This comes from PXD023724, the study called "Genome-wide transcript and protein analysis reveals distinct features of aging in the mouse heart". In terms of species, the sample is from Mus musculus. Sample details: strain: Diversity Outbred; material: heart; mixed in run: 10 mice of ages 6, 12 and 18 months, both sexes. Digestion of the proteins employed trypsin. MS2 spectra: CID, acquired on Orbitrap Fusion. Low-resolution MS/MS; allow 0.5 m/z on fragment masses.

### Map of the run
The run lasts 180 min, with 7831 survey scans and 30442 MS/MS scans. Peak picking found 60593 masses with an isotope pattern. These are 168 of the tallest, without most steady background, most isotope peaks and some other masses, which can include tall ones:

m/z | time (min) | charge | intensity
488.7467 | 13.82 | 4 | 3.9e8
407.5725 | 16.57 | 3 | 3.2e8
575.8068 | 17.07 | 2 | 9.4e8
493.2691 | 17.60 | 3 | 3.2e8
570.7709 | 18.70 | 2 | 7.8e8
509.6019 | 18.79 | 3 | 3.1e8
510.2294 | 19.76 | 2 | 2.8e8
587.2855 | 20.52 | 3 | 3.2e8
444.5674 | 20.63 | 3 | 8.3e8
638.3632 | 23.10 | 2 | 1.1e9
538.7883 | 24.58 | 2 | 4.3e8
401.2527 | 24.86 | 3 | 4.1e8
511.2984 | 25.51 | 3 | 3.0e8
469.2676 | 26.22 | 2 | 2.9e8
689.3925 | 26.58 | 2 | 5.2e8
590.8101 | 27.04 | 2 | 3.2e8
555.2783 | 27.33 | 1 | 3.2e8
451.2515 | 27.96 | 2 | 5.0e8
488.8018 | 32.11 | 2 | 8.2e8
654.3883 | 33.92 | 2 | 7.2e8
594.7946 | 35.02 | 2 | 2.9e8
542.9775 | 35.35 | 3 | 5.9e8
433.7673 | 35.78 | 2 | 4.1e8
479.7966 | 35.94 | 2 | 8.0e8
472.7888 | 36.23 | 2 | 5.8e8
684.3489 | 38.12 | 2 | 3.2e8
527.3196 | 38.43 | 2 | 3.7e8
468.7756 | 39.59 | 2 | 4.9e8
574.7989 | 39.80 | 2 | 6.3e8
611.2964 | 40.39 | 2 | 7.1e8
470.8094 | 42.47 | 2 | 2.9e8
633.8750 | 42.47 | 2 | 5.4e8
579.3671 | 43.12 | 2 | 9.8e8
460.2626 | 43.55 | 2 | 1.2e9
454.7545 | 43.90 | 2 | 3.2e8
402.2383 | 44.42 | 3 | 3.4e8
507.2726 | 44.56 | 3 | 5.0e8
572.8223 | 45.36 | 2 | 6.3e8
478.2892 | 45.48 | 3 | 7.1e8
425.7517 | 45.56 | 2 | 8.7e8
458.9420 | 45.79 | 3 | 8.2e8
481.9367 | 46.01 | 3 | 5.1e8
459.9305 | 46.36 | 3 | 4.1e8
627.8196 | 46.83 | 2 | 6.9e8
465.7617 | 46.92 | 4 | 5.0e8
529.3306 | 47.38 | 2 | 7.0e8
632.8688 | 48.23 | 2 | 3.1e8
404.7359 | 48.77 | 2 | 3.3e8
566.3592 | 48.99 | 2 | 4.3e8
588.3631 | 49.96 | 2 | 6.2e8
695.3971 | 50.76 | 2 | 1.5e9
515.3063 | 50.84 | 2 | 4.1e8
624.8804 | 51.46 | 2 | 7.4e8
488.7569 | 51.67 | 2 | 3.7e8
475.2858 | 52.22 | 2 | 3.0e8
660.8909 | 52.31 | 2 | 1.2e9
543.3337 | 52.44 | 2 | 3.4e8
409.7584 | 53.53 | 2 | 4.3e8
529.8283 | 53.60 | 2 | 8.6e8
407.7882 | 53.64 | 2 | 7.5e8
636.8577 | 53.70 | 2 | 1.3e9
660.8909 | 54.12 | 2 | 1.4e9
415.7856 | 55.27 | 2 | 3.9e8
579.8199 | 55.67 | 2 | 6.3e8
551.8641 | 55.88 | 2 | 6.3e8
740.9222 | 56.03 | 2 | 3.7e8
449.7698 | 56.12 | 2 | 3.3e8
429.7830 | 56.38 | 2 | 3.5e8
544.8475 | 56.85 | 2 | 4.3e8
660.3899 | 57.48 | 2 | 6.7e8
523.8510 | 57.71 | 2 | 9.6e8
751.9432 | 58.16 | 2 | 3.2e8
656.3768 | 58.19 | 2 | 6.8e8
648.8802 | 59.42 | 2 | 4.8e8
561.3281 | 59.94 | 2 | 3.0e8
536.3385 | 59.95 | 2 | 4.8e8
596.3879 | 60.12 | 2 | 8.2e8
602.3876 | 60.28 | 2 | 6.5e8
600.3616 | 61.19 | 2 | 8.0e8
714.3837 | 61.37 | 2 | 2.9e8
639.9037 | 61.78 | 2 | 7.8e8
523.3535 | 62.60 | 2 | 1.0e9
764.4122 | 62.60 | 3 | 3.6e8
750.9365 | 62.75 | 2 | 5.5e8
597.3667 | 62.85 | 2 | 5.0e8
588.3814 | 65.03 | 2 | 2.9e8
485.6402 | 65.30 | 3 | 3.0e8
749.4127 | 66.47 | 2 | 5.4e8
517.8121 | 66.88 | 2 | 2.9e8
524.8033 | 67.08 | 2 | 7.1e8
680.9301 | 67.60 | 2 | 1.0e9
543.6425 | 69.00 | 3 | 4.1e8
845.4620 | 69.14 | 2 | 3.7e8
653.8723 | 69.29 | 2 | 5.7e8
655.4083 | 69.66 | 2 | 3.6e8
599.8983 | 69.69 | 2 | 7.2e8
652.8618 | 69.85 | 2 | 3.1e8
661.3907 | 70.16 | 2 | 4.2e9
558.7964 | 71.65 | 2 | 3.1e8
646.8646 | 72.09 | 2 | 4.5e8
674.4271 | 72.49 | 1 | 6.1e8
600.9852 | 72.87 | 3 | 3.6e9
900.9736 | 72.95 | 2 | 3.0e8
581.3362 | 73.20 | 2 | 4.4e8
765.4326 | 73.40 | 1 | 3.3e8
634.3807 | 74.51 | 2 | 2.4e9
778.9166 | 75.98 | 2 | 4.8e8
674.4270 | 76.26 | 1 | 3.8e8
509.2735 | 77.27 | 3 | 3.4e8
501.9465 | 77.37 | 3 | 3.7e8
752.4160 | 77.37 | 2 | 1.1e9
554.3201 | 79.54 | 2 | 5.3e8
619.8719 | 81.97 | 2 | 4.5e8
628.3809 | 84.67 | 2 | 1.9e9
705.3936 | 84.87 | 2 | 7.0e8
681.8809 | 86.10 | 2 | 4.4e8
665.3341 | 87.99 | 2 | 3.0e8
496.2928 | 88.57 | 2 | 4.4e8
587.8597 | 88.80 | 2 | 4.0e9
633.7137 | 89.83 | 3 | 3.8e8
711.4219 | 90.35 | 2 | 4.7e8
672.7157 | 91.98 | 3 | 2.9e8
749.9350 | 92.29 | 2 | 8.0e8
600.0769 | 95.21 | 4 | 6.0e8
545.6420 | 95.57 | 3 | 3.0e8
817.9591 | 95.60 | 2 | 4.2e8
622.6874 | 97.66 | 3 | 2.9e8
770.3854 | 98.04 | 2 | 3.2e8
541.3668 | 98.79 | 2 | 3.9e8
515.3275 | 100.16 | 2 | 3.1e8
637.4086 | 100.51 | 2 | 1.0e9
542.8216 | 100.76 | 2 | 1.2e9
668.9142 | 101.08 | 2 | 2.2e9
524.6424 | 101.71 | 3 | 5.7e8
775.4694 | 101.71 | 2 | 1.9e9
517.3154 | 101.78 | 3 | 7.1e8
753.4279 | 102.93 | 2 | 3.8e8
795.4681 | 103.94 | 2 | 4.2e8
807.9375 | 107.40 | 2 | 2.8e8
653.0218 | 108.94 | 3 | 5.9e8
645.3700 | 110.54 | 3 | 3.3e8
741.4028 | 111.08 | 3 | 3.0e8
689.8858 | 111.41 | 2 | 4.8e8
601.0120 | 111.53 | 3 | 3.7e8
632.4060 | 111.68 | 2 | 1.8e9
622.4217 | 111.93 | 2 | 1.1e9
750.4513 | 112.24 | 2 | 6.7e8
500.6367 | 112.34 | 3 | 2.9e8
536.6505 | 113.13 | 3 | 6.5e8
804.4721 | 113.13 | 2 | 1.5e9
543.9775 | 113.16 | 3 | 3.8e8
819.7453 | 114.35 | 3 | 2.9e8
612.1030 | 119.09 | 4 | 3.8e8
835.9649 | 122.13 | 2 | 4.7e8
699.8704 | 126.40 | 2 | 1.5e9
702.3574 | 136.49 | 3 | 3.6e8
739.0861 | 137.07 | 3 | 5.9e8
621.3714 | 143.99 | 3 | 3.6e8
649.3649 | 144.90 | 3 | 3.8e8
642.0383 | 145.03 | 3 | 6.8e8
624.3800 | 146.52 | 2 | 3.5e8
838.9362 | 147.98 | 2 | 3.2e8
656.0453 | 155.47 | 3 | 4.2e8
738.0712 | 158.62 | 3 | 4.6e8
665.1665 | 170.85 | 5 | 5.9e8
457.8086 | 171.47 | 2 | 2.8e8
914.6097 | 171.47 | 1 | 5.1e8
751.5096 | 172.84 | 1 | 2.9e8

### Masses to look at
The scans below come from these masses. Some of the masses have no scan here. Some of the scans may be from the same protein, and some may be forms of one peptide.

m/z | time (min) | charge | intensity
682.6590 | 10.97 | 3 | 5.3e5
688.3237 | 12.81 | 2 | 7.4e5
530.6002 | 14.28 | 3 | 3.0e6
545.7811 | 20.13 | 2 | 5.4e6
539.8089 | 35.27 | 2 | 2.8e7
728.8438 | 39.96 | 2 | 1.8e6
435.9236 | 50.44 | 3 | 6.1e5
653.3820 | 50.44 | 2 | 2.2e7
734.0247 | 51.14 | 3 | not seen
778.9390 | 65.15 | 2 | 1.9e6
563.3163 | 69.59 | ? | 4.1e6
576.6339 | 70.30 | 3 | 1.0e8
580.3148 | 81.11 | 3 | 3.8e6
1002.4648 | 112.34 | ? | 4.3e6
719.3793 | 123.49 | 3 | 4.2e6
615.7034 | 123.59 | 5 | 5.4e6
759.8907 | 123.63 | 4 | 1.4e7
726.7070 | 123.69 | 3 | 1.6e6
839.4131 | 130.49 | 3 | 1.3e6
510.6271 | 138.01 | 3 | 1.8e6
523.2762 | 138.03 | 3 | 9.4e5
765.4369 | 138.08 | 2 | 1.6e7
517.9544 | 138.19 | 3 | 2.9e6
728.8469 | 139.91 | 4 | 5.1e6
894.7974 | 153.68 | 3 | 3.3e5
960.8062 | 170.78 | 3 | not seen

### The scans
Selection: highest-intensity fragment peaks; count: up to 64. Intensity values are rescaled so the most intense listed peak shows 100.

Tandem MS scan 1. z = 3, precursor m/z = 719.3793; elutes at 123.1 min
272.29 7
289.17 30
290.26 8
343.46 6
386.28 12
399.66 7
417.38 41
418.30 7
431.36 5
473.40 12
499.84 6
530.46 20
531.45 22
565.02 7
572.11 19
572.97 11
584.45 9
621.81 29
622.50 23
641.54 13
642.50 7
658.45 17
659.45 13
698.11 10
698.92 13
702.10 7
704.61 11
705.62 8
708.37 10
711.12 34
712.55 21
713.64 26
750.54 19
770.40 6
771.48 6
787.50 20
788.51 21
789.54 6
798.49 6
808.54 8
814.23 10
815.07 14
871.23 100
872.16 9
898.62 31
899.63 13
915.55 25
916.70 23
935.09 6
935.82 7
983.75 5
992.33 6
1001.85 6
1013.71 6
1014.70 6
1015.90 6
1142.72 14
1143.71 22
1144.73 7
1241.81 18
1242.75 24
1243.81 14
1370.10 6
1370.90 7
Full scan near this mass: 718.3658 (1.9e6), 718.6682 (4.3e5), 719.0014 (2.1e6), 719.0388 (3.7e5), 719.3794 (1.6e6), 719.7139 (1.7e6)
Interpreted peaks: {"289.17": "y2 +NR", "417.38": "y3 +Q", "530.46": "y4 +L", "658.45": "y5 +Q", "787.50": "y6 +E", "915.55": "y7 +Q", "1014.70": "y8 +V", "1143.71": "y9 +E", "343.46": "b1 +(tmt)-I", "584.45": "b3 +QI", "712.55": "b4 +Q", "898.62": "b5 +W", "1013.71": "b6 +D", "1142.72": "b7 +E", "572.11": "b7++", "1241.81": "b8 +V", "814.23": "b11++ +QEQ", "272.29": "y2-NH3", "770.40": "y6-NH3", "713.64": "p-H2O+++", "418.30": "y3 isotope", "899.63": "b5 isotope", "1144.73": "y9 isotope"}
Rank 1: (tmt)-IQIQWDEVQEQLQNR
Reliability: confident
Source protein: Dystrophin (Dmd, P11531)

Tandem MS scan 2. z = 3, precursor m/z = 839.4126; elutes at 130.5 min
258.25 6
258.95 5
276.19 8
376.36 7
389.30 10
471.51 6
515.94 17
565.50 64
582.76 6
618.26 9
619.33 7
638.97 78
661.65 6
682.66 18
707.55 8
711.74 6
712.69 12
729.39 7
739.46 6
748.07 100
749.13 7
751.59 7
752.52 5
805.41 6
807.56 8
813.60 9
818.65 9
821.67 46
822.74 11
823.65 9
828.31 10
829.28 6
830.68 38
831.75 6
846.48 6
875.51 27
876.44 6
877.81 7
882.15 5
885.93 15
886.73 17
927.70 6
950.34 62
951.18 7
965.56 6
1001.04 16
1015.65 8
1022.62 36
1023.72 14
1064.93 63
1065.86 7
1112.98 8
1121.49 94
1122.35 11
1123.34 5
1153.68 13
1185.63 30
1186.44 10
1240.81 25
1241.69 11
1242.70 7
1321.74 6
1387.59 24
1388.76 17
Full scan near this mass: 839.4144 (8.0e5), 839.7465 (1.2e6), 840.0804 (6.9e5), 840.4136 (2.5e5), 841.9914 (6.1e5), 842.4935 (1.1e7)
Interpreted peaks: {"276.19": "y2 +QE", "389.30": "y3 +I", "875.51": "y7", "1022.62": "y8 +F", "1153.68": "y9 +M", "1240.81": "y10 +S", "1387.59": "y11 +F", "515.94": "b8++", "565.50": "b9++ +V", "638.97": "b10++ +F", "682.66": "b11++ +S", "748.07": "b12++ +M", "821.67": "b13++ +F", "885.93": "b14++ +E", "950.34": "b15++ +Q", "1064.93": "b17++ +TQ", "1121.49": "b18++ +I", "258.25": "y2-H2O", "729.39": "y6-NH3", "471.51": "a2", "876.44": "y7 isotope", "1023.72": "y8 isotope", "1241.69": "y10 isotope", "1388.76": "y11 isotope"}
Rank 1: (tmt)-RIEGGSSNVFSMFEQTQIQE
Reliability: confident
Source protein: Myosin regulatory light chain 2, ventricular/cardiac muscle isoform (Myl2, P51667)

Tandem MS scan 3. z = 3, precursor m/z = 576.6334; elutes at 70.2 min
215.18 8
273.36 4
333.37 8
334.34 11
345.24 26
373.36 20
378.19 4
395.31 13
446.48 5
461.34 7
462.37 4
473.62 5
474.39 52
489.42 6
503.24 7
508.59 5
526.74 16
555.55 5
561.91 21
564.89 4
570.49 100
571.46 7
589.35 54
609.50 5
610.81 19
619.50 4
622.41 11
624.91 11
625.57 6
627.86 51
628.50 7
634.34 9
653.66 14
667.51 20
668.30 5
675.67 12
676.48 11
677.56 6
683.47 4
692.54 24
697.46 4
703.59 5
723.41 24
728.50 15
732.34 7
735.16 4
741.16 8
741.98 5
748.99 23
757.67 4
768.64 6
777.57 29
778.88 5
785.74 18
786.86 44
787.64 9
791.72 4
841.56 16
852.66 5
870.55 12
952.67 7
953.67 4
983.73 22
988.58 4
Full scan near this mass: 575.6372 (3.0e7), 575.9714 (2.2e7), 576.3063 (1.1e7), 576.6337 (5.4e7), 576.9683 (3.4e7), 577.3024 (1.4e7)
Interpreted peaks: {"395.31": "y3 +YGR", "622.41": "y5 +NL", "723.41": "y6 +T", "870.55": "y7 +F", "983.73": "y8 +I", "570.49": "y9++ +R", "627.86": "y10++ +D", "692.54": "y11++ +E", "345.24": "b1 +(tmt)-D", "474.39": "b2 +E", "589.35": "b3 +D", "373.36": "b4++ +R", "610.81": "b8++", "667.51": "b9++ +L", "748.99": "b10++ +Y", "777.57": "b11++ +G", "215.18": "y2-NH3", "728.50": "b4-NH3", "841.56": "b5-NH3", "988.58": "b6-NH3"}
Rank 1: (tmt)-DEDRIFTNLYGR
Reliability: confident
Source protein: NADH dehydrogenase [ubiquinone] flavoprotein 1, mitochondrial (Ndufv1, Q91YT0)

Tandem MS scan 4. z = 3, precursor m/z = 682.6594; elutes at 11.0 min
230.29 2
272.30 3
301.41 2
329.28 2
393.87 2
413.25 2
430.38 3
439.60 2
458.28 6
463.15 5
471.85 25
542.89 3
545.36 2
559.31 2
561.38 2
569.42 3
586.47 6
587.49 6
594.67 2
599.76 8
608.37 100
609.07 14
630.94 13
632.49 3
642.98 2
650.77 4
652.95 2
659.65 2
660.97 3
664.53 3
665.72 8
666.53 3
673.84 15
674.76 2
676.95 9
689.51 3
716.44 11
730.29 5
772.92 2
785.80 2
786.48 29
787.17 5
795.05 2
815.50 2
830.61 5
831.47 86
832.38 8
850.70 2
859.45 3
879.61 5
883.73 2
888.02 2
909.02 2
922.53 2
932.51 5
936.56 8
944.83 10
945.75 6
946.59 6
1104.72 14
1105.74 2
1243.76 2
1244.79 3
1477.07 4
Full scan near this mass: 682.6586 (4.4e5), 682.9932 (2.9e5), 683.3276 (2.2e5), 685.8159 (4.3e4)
Interpreted peaks: {"561.38": "y6", "632.49": "y7 +A", "689.51": "y8 +G", "786.48": "y9 +P", "471.85": "y10++ +R", "608.37": "y13++ +TGD", "665.72": "y14++ +D", "730.29": "y15++ +E", "795.05": "y16++ +E", "859.45": "y17++ +E", "458.28": "b2 +(tmt)-VE", "587.49": "b3 +E", "716.44": "b4 +E", "831.47": "b5 +D", "932.51": "b6 +T", "1104.72": "b8 +GD", "630.94": "b9++ +R", "787.17": "b13++", "879.61": "b16++ +GAG", "936.56": "b17++ +N", "569.42": "b3-H2O", "430.38": "a2", "599.76": "y13-NH3++ or y13-H2O++", "676.95": "p-H2O+++", "832.38": "b5 isotope", "1105.74": "b8 isotope"}
Rank 1: (tmt)-VEEEDTGDRPGASGAGNR
Reliability: confident
Source protein: EH domain binding protein 1-like 1 (Ehbp1l1, E9QP49)

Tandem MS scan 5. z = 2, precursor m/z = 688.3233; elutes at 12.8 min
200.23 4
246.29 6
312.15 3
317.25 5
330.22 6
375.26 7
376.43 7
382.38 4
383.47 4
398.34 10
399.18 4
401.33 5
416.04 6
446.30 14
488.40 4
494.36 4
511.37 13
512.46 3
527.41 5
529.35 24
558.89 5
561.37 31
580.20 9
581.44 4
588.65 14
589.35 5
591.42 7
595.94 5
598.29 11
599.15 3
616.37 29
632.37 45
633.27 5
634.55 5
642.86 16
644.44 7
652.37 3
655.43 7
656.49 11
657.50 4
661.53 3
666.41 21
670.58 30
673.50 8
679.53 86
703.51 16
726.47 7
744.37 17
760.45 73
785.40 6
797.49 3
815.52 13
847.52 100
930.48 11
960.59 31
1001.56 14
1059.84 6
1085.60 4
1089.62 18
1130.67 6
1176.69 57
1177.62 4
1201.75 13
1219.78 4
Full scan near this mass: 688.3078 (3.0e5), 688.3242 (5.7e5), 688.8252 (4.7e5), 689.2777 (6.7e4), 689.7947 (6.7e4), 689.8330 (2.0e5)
Interpreted peaks: {"529.35": "y4", "616.37": "y5 +S", "703.51": "y6 +S", "960.59": "y8 +C(cam)P", "673.50": "b3 +(tmt)-WC(cam)P", "760.45": "b4 +S", "847.52": "b5 +S", "1201.75": "b8 +PC(cam)P", "511.37": "y4-H2O", "598.29": "y5-H2O", "655.43": "b3-H2O", "679.53": "p-H2O++", "512.46": "y4-H2O isotope", "599.15": "y5-H2O isotope"}
Rank 1: (tmt)-WC(cam)PSSPC(cam)PR
Reliability: probable
Source protein: Queuine tRNA-ribosyltransferase catalytic subunit 1 (Qtrt1, A0A1L1SUI5)

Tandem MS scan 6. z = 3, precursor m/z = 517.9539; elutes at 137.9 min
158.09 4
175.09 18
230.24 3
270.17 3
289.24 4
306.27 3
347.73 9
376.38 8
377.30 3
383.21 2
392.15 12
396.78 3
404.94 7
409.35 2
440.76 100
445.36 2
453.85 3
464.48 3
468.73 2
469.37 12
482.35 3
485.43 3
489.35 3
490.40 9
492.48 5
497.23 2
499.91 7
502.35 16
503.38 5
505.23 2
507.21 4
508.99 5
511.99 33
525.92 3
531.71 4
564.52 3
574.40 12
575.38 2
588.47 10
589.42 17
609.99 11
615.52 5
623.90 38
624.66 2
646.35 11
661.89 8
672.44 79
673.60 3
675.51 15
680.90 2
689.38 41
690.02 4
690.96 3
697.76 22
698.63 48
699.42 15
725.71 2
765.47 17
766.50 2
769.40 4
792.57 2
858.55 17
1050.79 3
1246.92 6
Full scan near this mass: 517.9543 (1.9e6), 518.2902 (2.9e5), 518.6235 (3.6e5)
Interpreted peaks: {"175.09": "y1 +R", "306.27": "y2 +M", "502.35": "y4 +PV", "672.44": "y6 +GI", "453.85": "y8++ +PD(na)", "482.35": "y9++ +G", "531.71": "y10++ +V", "588.47": "y11++ +L", "490.40": "b2 +(tmt)-FL", "589.42": "b3 +V", "646.35": "b4 +G", "440.76": "b6++ +PD(na)", "469.37": "b7++ +G", "525.92": "b8++ +I", "574.40": "b9++ +P", "623.90": "b10++ +V", "689.38": "b11++ +M", "158.09": "y1-NH3", "289.24": "y2-NH3", "511.99": "p-H2O+++", "503.38": "y4 isotope", "673.60": "y6 isotope"}
Rank 1: (tmt)-FLVGPDGIPVMR + a sodium ion in place of a proton (+21.982 Da) (site open)
Reliability: probable
Source protein: Epididymal secretory glutathione peroxidase (Gpx5, P21765) (or a close relative)

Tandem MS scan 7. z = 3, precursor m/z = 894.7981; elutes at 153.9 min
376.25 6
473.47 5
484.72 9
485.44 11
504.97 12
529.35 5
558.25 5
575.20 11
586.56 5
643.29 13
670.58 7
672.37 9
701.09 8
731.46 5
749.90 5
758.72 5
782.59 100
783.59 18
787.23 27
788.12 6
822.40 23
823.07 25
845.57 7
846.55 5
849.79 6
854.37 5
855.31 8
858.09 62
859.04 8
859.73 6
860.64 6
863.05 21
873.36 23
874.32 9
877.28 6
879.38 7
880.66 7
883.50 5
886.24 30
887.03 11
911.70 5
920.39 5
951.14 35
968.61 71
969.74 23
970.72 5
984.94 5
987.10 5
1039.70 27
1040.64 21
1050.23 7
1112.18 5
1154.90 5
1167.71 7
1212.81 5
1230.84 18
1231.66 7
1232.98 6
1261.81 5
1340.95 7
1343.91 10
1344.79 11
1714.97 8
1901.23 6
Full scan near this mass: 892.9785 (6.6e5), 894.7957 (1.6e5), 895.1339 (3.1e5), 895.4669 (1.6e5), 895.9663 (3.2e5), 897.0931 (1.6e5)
Interpreted peaks: {"586.56": "y5", "782.59": "y7 +PV", "968.61": "y8 +W", "1039.70": "y9 +A", "1167.71": "y11 +GA", "670.58": "y13++ +GD", "504.97": "b7++", "1230.84": "b9 +C(triox)A", "1343.91": "b10 +L", "672.37": "b10++", "701.09": "b11++ +G", "758.72": "b12++ +D", "787.23": "b13++ +G", "822.40": "b14++ +A", "1714.97": "b15 +A", "858.09": "b15++", "951.14": "b16++ +W", "783.59": "y7 isotope", "969.74": "y8 isotope", "1040.64": "y9 isotope", "1231.66": "b9 isotope"}
Rank 1: (tmt)-QIEGHTIC(triox)ALGDGAAWPVQGLIR
Reliability: unlikely
Source protein: NADH dehydrogenase [ubiquinone] flavoprotein 1, mitochondrial (Ndufv1, Q91YT0), if the peptide is right

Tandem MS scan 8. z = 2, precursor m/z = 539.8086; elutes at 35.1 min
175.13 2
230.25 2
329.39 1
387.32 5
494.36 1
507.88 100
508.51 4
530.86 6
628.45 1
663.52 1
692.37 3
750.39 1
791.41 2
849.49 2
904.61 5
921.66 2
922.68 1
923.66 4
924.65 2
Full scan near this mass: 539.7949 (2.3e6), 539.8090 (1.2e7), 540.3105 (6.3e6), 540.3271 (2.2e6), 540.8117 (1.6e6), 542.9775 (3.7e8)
Interpreted peaks: {"175.13": "y1 +R", "387.32": "y3 +LV", "692.37": "b4", "904.61": "b6 +LV", "530.86": "p-H2O++"}
Rank 1: (tmt)-VSM(ox)ELVR
Reliability: probable
Source protein: Alpha-1B-glycoprotein (A1bg, Q19LI2)

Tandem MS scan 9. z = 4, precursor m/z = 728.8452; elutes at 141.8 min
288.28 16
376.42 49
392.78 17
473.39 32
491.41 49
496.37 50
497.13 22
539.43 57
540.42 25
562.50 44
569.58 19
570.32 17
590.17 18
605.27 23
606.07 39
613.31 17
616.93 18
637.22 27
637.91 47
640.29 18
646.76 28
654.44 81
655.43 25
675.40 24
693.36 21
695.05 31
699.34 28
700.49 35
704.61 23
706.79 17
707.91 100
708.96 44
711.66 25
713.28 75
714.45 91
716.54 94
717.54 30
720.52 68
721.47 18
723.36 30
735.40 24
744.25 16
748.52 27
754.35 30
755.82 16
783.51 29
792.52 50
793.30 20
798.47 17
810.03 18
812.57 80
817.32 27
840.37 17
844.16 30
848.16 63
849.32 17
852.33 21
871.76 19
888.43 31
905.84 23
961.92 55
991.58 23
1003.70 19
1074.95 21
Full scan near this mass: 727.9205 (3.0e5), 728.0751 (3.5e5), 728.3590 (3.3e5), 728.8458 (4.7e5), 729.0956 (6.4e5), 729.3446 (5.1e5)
Interpreted peaks: {"376.42": "y1 +K(tmt)", "539.43": "y2 +Y", "654.44": "y3 +D", "695.05": "y10++", "817.32": "y12++ +FP", "961.92": "y15++ +FAA", "716.54": "b4", "991.58": "b6 +QM(ox)", "714.45": "b10++", "540.42": "y2 isotope", "655.43": "y3 isotope", "717.54": "b4 isotope"}
Rank 1: (tmt)-EEIDQM(ox)FAAFPPDVTGNLDYK(tmt) and a calcium ion in place of two protons (+37.947 Da), position not fixed by the fragments
Reliability: probable
Source protein: Myosin regulatory light chain 2, ventricular/cardiac muscle isoform (Myl2, P51667)

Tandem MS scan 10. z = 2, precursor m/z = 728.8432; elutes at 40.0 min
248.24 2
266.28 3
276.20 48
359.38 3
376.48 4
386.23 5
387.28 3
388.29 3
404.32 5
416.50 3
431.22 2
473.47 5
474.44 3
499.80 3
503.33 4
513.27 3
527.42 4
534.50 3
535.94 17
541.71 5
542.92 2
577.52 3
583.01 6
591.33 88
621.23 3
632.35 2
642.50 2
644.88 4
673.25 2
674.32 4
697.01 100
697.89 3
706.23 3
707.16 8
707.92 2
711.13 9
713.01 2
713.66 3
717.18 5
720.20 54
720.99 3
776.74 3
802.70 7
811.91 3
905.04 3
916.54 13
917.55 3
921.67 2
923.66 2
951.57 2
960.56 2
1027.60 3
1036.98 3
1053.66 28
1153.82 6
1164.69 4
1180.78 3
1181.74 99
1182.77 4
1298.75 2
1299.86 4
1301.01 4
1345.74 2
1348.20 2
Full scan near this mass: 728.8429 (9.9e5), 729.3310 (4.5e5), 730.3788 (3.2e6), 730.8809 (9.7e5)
Interpreted peaks: {"276.20": "y2 +PC(cam)", "404.32": "y3 +Q", "359.38": "b1 +(tmt)-E", "416.50": "b2 +G", "503.33": "b3 +S", "802.70": "b5 +IW", "916.54": "b6 +N", "1053.66": "b7 +H", "1181.74": "b8 +Q", "591.33": "b8++", "386.23": "y3-H2O", "1164.69": "b8-NH3", "388.29": "a2", "720.20": "p-H2O++", "917.55": "b6 isotope", "1182.77": "b8 isotope"}
Rank 1: (tmt)-EGSIWNHQPC(cam)
Reliability: confident
Source protein: Vesicular integral-membrane protein VIP36 (Lman2, Q9DBH5)

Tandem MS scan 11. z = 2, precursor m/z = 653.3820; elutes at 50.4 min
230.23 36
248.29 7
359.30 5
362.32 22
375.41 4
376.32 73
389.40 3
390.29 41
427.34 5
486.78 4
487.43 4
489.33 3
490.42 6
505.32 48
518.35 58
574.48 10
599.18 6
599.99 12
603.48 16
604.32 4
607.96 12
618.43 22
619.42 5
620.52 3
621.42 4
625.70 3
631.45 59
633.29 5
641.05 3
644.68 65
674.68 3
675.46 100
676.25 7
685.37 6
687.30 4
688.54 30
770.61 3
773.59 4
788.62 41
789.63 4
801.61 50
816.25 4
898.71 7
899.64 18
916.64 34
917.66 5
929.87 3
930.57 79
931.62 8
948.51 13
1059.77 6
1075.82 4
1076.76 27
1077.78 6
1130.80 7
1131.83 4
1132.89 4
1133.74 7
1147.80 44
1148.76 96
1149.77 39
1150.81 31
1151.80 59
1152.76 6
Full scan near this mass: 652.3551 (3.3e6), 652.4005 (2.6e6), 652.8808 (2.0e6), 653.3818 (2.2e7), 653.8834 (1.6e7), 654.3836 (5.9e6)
Interpreted peaks: {"376.32": "y1 +K(tmt)", "505.32": "y2 +E", "618.43": "y3 +I", "675.46": "y4 +G", "788.62": "y5 +L", "916.64": "y6 +Q", "390.29": "b1 +(tmt)-C(cam)", "518.35": "b2 +Q", "631.45": "b3 +L", "688.54": "b4 +G", "801.61": "b5 +I", "930.57": "b6 +E", "359.30": "y1-NH3", "487.43": "y2-H2O", "770.61": "y5-H2O", "898.71": "y6-H2O", "899.64": "y6-NH3", "362.32": "a1", "490.42": "a2", "603.48": "a3", "773.59": "a5", "644.68": "p-H2O++", "619.42": "y3 isotope", "789.63": "y5 isotope", "917.66": "y6 isotope", "931.62": "b6 isotope"}
Rank 1: (tmt)-C(cam)QLGIEK(tmt)
Reliability: confident
Source protein: Dystrophin (Dmd, P11531)

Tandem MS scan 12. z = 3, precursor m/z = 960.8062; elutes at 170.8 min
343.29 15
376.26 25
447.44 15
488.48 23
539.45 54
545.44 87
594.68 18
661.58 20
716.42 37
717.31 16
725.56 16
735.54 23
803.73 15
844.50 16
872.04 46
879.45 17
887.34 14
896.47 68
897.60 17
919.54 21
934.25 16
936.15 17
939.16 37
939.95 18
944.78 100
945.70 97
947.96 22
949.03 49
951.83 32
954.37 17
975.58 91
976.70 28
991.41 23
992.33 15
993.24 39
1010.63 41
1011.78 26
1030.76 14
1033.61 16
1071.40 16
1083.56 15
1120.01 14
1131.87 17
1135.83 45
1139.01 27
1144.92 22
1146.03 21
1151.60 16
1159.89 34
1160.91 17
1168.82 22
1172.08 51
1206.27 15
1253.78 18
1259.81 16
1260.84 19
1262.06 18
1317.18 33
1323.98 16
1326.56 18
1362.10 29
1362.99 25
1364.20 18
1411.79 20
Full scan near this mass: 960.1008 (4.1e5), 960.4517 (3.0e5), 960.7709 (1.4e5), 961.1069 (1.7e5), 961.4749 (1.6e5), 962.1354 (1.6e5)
Against scan 9, the neutral mass is about 31.95 Da lighter. The peaks in common include scan 9's b4, y1 and y2.
Interpreted peaks: {"376.26": "y1 +K(tmt)", "539.45": "y2 +Y", "735.54": "y11++", "716.42": "b4", "975.58": "b6 +QM", "1411.79": "b10", "803.73": "b12++ +PP", "872.04": "b13++ +D(na)", "488.48": "b2 or b6++", "844.50": "b5 or y13++", "717.31": "b4 isotope", "976.70": "b6 isotope"}
Rank 1: (tmt)-EEIDQMFAAFPPDVTGNLDYK(tmt) with a sodium ion in place of a proton (+21.982 Da); the site is not settled
Reliability: probable
Source protein: Myosin regulatory light chain 2, ventricular/cardiac muscle isoform (Myl2, P51667)

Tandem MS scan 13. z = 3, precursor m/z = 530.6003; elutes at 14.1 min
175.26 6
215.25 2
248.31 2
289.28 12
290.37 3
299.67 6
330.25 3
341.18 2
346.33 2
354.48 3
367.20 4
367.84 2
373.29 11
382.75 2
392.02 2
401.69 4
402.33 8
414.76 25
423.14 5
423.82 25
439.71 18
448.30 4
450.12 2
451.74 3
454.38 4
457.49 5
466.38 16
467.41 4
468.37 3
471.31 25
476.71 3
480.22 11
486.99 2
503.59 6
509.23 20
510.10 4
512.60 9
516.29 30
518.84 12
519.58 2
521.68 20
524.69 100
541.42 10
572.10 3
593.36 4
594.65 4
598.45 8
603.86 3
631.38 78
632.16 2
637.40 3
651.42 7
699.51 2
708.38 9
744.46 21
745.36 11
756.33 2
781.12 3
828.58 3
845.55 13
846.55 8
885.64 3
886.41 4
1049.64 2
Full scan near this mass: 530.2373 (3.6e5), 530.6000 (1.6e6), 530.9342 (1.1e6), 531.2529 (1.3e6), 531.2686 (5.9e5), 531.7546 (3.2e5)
Interpreted peaks: {"175.26": "y1 +R", "289.28": "y2 +N", "402.33": "y3 +I", "516.29": "y4 +N", "631.38": "y5 +D", "744.46": "y6 +L", "845.55": "y7 +T", "1049.64": "y9 +GM(ox)", "454.38": "b2 +(tmt)-HS", "541.42": "b3 +S", "598.45": "b4 +G", "480.22": "b7++ +M(ox)TL", "651.42": "b10++ +DNI", "708.38": "b11++ +N", "471.31": "b7-H2O++", "524.69": "p-H2O+++"}
Rank 1: (tmt)-HSSGM(ox)TLDNINR
Reliability: confident
Source protein: NADPH-dependent 3-demethoxyubiquinone 3-hydroxylase, mitochondrial (Coq7, P97478)

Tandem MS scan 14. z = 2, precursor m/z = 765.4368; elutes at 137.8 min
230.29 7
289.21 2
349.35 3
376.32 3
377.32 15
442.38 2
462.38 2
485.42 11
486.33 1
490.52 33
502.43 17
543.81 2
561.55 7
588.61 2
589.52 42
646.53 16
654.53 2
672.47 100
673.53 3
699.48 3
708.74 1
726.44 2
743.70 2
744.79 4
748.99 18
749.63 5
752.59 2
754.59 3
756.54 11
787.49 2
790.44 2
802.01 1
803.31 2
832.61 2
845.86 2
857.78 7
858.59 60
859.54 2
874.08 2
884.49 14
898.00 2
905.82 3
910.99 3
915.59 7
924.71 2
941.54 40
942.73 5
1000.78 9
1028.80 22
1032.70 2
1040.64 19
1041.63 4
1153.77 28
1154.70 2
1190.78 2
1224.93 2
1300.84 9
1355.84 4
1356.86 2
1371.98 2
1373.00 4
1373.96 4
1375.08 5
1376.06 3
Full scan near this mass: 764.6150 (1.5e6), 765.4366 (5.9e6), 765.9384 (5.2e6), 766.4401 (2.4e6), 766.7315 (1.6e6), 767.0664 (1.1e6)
Against scan 6, the neutral mass is about 21.98 Da lighter. Recurring here: scan 6's b2, b3, b4, y4 and y6.
Interpreted peaks: {"502.43": "y4", "672.47": "y6 +GI", "787.49": "y7 +D", "884.49": "y8 +P", "941.54": "y9 +G", "1040.64": "y10 +V", "1153.77": "y11 +L", "377.32": "b1 +(tmt)-F", "490.52": "b2 +L", "589.52": "b3 +V", "646.53": "b4 +G", "743.70": "b5 +P", "858.59": "b6 +D", "915.59": "b7 +G", "1028.80": "b8 +I", "1355.84": "b11 +PVM", "289.21": "y2-NH3", "485.42": "y4-NH3", "349.35": "a1", "462.38": "a2", "561.55": "a3", "1000.78": "a8", "756.54": "p-H2O++", "486.33": "y4-NH3 isotope", "673.53": "y6 isotope", "859.54": "b6 isotope", "942.73": "y9 isotope", "1041.63": "y10 isotope", "1154.70": "y11 isotope", "1356.86": "b11 isotope"}
Rank 1: (tmt)-FLVGPDGIPVMR
Reliability: confident
Source protein: Epididymal secretory glutathione peroxidase (Gpx5, P21765) (or a close relative)

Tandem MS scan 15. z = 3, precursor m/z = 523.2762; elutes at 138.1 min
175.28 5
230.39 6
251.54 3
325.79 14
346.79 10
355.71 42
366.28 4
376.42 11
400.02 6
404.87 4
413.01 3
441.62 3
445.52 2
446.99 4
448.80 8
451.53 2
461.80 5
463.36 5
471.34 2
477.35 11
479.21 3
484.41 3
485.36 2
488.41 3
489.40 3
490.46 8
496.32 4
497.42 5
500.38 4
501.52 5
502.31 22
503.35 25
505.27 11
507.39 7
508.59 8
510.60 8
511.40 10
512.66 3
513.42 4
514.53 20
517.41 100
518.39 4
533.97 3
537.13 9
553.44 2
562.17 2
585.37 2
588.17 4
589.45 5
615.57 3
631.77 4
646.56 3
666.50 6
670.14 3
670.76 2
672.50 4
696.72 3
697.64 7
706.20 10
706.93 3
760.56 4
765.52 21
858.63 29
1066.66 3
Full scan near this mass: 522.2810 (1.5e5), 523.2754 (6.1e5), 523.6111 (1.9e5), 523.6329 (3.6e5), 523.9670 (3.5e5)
Compared with scan 14, this peptide measures about 37.95 Da heavier. Recurring here: that scan's b3, b4, y4 and y6. Shifted by that mass: scan 14's b8 to 1066.66.
Interpreted peaks: {"502.31": "y4", "672.50": "y6 +GI", "461.80": "y8++ +PD(ca)", "589.45": "b3 +(tmt)-FLV", "646.56": "b4 +G", "477.35": "b7++ +PD(ca)G", "1066.66": "b8 +I", "517.41": "p-H2O+++"}
Rank 1: (tmt)-FLVGPDGIPVMR and a calcium ion in place of two protons (+37.947 Da), position not fixed by the fragments
Reliability: probable
Source protein: Epididymal secretory glutathione peroxidase (Gpx5, P21765) (or a close relative)

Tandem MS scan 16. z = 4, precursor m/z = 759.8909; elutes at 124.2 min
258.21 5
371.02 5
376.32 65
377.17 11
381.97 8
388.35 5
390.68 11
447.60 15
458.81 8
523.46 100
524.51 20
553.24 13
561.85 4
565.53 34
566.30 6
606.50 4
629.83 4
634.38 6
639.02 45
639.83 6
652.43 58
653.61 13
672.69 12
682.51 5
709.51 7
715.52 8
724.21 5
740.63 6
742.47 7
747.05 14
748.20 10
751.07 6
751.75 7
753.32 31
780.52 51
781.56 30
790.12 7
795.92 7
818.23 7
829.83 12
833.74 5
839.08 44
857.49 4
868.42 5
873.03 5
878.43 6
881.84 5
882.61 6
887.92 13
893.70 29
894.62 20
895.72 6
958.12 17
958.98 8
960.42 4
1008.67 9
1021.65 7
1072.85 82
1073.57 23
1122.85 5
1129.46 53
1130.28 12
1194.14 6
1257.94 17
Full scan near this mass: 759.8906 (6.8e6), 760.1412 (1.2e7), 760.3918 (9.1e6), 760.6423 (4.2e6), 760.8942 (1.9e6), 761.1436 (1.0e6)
Compared with scan 2, this peptide measures about 520.32 Da heavier. Recurring here: that scan's b9++, b10++ and b11++. Moved by the same mass, divided by the ion's charge: scan 2's b12++ to 1008.67 (b16++ here).
Interpreted peaks: {"376.32": "y1 +K(tmt)", "523.46": "y2 +F", "652.43": "y3 +E", "780.52": "y4 +Q", "390.68": "y4++", "893.70": "y5 +I", "447.60": "y5++", "1021.65": "y6 +Q", "1122.85": "y7 +T", "561.85": "y7++", "742.47": "b5", "458.81": "b7++ +SS", "565.53": "b9++ +NV", "639.02": "b10++ +F", "682.51": "b11++ +S", "829.83": "b13++ +M(ox)F", "958.12": "b15++ +EQ", "1008.67": "b16++ +T", "1072.85": "b17++ +Q", "1129.46": "b18++ +I", "1257.94": "b20++ +QE", "634.38": "y3-H2O", "747.05": "b12-H2O++", "377.17": "y1 isotope", "524.51": "y2 isotope", "653.61": "y3 isotope", "781.56": "y4 isotope", "894.62": "y5 isotope"}
Rank 1: (tmt)-RIEGGSSNVFSM(ox)FEQTQIQEFK(tmt)
Reliability: confident
Source protein: Myosin regulatory light chain 2, ventricular/cardiac muscle isoform (Myl2, P51667)

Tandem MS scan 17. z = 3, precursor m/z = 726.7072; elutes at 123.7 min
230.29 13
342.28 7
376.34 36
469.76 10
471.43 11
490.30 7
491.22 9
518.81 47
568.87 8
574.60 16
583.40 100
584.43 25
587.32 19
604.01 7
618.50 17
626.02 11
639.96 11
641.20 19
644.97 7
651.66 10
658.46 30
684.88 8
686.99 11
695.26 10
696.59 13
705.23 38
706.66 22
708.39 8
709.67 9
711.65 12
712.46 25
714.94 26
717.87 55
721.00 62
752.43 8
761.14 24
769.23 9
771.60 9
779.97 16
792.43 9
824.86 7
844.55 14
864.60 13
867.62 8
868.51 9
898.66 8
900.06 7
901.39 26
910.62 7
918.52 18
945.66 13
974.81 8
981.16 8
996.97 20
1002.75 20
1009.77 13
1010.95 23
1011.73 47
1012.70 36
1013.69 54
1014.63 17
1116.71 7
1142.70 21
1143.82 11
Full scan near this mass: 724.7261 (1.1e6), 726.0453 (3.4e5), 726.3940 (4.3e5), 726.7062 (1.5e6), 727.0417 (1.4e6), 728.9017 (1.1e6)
Against scan 1, the neutral mass is about 21.98 Da heavier. Recurring here: scan 1's b4, b5, b6, b7 and y5. Shifted by that mass, divided by the ion's charge: scan 1's b11++ to 824.86.
Interpreted peaks: {"658.46": "y5", "518.81": "y8++ +VQE(na)", "583.40": "y9++ +E", "641.20": "y10++ +D", "918.52": "y14++", "471.43": "b2 +(tmt)-IQ", "712.46": "b4 +IQ", "898.66": "b5 +W", "1013.69": "b6 +D", "1142.70": "b7 +E", "761.14": "b10++ +VQE(na)", "824.86": "b11++ +Q", "945.66": "b13++ +LQ", "1002.75": "b14++ +N", "792.43": "y6-NH3", "721.00": "p-H2O+++", "1014.63": "b6 isotope", "1143.82": "b7 isotope"}
Rank 1: (tmt)-IQIQWDEVQEQLQNR plus a sodium ion in place of a proton (+21.982 Da), site not determined
Reliability: probable
Source protein: Dystrophin (Dmd, P11531)

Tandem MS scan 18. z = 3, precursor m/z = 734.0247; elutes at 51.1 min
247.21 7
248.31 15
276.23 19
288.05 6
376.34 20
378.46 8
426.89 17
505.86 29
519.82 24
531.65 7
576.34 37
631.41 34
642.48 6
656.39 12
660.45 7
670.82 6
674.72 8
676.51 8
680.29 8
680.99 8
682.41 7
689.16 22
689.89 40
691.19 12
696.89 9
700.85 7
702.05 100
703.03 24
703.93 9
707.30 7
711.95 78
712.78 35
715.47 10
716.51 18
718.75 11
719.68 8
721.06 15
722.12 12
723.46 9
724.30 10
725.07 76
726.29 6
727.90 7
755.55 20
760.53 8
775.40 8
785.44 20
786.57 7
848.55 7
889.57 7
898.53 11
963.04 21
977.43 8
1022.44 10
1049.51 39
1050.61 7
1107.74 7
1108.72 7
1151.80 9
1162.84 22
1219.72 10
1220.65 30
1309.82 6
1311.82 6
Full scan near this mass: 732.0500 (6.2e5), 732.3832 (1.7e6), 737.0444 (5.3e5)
Interpreted peaks: {"276.23": "y2 +TR", "631.41": "y5 +PEE", "760.53": "y6 +E", "1049.51": "y8 +C(cam)E", "723.46": "y11++ +PWL", "755.55": "b5", "378.46": "b5++", "426.89": "b6++ +P", "519.82": "b7++ +W", "1151.80": "b8 +L", "576.34": "b8++", "1311.82": "b9 +C(cam)", "656.39": "b9++", "721.06": "b10++ +E", "785.44": "b11++ +E", "898.53": "b13++ +PE", "963.04": "b14++ +E", "711.95": "b10-H2O++", "1050.61": "y8 isotope"}
Rank 1: (tmt)-RGTPNPWLC(cam)EEPEETR
Reliability: confident
Source protein: Syntaxin-8 (Stx8, O88983)

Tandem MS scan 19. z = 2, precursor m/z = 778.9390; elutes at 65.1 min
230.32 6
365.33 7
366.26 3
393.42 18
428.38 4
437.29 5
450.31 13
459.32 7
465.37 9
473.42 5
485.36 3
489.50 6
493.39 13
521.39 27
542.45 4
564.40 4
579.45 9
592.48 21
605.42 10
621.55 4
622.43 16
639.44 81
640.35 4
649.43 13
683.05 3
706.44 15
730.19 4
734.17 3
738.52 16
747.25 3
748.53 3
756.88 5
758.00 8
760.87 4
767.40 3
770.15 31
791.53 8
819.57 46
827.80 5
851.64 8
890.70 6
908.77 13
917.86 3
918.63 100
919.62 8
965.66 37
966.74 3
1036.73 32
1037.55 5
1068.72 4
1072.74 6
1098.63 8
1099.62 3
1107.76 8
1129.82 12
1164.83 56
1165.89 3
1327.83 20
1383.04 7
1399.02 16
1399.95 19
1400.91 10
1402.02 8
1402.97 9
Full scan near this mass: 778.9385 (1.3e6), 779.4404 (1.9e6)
Interpreted peaks: {"428.38": "y4", "485.36": "y5 +G", "542.45": "y6 +G", "639.44": "y7 +P", "738.52": "y8 +V", "851.64": "y9 +L", "908.77": "y10 +G", "965.66": "y11 +G", "1036.73": "y12 +A", "1107.76": "y13 +A", "1164.83": "y14 +G", "393.42": "b1 +(tmt)-Y", "450.31": "b2 +G", "521.39": "b3 +A", "592.48": "b4 +A", "649.43": "b5 +G", "706.44": "b6 +G", "819.57": "b7 +L", "918.63": "b8 +V", "1072.74": "b10 +PG", "1129.82": "b11 +G", "622.43": "y7-NH3", "365.33": "a1", "493.39": "a3", "564.40": "a4", "621.55": "a5", "791.53": "a7", "770.15": "p-H2O++", "640.35": "y7 isotope", "919.62": "b8 isotope", "966.74": "y11 isotope", "1037.55": "y12 isotope", "1165.89": "y14 isotope"}
Rank 1: (tmt)-YGAAGGLVPGGPGVR
Reliability: confident
Source protein: Elastin (Eln, P54320)

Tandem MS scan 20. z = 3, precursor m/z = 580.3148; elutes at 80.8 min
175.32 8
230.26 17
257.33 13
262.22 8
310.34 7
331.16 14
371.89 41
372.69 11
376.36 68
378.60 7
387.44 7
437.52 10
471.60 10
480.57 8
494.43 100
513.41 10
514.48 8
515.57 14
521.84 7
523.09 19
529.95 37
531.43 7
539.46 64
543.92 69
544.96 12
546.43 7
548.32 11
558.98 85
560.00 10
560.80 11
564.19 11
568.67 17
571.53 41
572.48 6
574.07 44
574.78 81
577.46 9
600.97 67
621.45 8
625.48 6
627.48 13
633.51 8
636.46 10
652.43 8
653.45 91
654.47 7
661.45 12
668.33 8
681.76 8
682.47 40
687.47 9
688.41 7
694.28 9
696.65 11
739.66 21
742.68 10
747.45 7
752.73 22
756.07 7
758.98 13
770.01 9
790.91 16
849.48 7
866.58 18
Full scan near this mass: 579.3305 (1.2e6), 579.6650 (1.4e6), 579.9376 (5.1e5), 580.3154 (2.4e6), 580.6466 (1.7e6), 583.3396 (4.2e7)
Interpreted peaks: {"376.36": "y1 +K(tmt)", "539.46": "y2 +Y", "653.45": "y3 +N", "866.58": "y5 +NV", "625.48": "y8++ +HDM", "627.48": "b3 +(tmt)-IFH", "371.89": "b4++ +D", "437.52": "b5++ +M", "494.43": "b6++ +N", "543.92": "b7++ +V", "600.97": "b8++ +N", "682.47": "b9++ +Y", "636.46": "y3-NH3", "574.78": "p-H2O+++", "654.47": "y3 isotope"}
Rank 1: (tmt)-IFHDMNVNYK(tmt)
Reliability: confident
Source protein: Glutaredoxin-2, mitochondrial (Glrx2, Q923X4)

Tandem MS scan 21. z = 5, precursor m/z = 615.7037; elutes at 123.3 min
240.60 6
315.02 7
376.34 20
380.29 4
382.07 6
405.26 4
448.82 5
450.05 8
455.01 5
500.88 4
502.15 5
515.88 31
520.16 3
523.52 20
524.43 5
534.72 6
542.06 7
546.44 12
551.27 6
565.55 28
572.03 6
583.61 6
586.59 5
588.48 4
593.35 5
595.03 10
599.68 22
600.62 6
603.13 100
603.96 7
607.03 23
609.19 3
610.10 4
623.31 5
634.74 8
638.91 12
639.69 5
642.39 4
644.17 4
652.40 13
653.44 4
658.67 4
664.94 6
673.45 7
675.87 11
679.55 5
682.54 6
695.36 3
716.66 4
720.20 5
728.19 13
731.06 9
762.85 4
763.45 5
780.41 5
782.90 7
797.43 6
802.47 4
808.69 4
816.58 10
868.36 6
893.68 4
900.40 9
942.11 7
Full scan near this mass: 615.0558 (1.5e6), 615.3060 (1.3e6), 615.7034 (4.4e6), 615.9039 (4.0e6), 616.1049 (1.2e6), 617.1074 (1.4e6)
Interpreted peaks: no ion series assigned
Rank 1: no peptide assigned

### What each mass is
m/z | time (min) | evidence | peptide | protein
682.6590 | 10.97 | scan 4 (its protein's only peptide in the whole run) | (tmt)-VEEEDTGDRPGASGAGNR | Ehbp1l1 (rests on one peptide)
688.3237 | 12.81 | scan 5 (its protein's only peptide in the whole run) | (tmt)-WC(cam)PSSPC(cam)PR | Qtrt1 (rests on one peptide)
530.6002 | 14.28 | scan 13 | (tmt)-HSSGM(ox)TLDNINR | Coq7
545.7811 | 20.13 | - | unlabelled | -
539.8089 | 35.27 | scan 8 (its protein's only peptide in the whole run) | (tmt)-VSM(ox)ELVR | A1bg (rests on one peptide)
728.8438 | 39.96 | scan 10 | (tmt)-EGSIWNHQPC(cam) | Lman2
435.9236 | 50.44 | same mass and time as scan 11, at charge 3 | (tmt)-C(cam)QLGIEK(tmt) | Dmd
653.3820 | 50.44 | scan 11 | (tmt)-C(cam)QLGIEK(tmt) | Dmd
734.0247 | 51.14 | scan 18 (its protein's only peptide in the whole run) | (tmt)-RGTPNPWLC(cam)EEPEETR | Stx8 (rests on one peptide)
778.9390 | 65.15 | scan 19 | (tmt)-YGAAGGLVPGGPGVR | Eln
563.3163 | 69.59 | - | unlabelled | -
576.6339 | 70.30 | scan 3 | (tmt)-DEDRIFTNLYGR | Ndufv1
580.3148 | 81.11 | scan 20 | (tmt)-IFHDMNVNYK(tmt) | Glrx2
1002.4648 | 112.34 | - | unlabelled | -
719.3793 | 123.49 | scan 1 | (tmt)-IQIQWDEVQEQLQNR | Dmd
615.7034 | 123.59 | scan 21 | unlabelled | -
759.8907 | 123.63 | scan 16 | (tmt)-RIEGGSSNVFSM(ox)FEQTQIQEFK(tmt) | Myl2
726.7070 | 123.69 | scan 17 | (tmt)-IQIQWDEVQEQLQNR plus a sodium ion in place of a proton (+21.982 Da), site not determined | Dmd
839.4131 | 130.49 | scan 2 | (tmt)-RIEGGSSNVFSMFEQTQIQE | Myl2
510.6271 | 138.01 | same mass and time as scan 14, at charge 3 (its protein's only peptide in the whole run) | (tmt)-FLVGPDGIPVMR | Gpx5 (or a close relative) (rests on one peptide)
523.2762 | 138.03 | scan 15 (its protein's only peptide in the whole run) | (tmt)-FLVGPDGIPVMR and a calcium ion in place of two protons (+37.947 Da), position not fixed by the fragments | Gpx5 (or a close relative) (rests on one peptide)
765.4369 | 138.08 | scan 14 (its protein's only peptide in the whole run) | (tmt)-FLVGPDGIPVMR | Gpx5 (or a close relative) (rests on one peptide)
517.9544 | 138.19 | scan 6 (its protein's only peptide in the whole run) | (tmt)-FLVGPDGIPVMR + a sodium ion in place of a proton (+21.982 Da) (site open) | Gpx5 (or a close relative) (rests on one peptide)
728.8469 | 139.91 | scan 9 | (tmt)-EEIDQM(ox)FAAFPPDVTGNLDYK(tmt) with a calcium ion in place of two protons (+37.947 Da) (unlocalised) | Myl2
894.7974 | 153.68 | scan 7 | (tmt)-QIEGHTIC(triox)ALGDGAAWPVQGLIR (only a guess) | Ndufv1, if the peptide is right
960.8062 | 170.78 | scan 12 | (tmt)-EEIDQMFAAFPPDVTGNLDYK(tmt) and a sodium ion in place of a proton (+21.982 Da), position not fixed by the fragments | Myl2

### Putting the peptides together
- Scans 1, 11 and 17: 2 peptides of Dystrophin (Dmd, P11531). These scans cover residues 205-211 and 2550-2564 of its 3678 residues.
- Scans 2, 9, 12 and 16: 3 peptides of Myosin regulatory light chain 2, ventricular/cardiac muscle isoform (Myl2, P51667). These scans cover residues 9-30 and 133-153 of its 166 residues.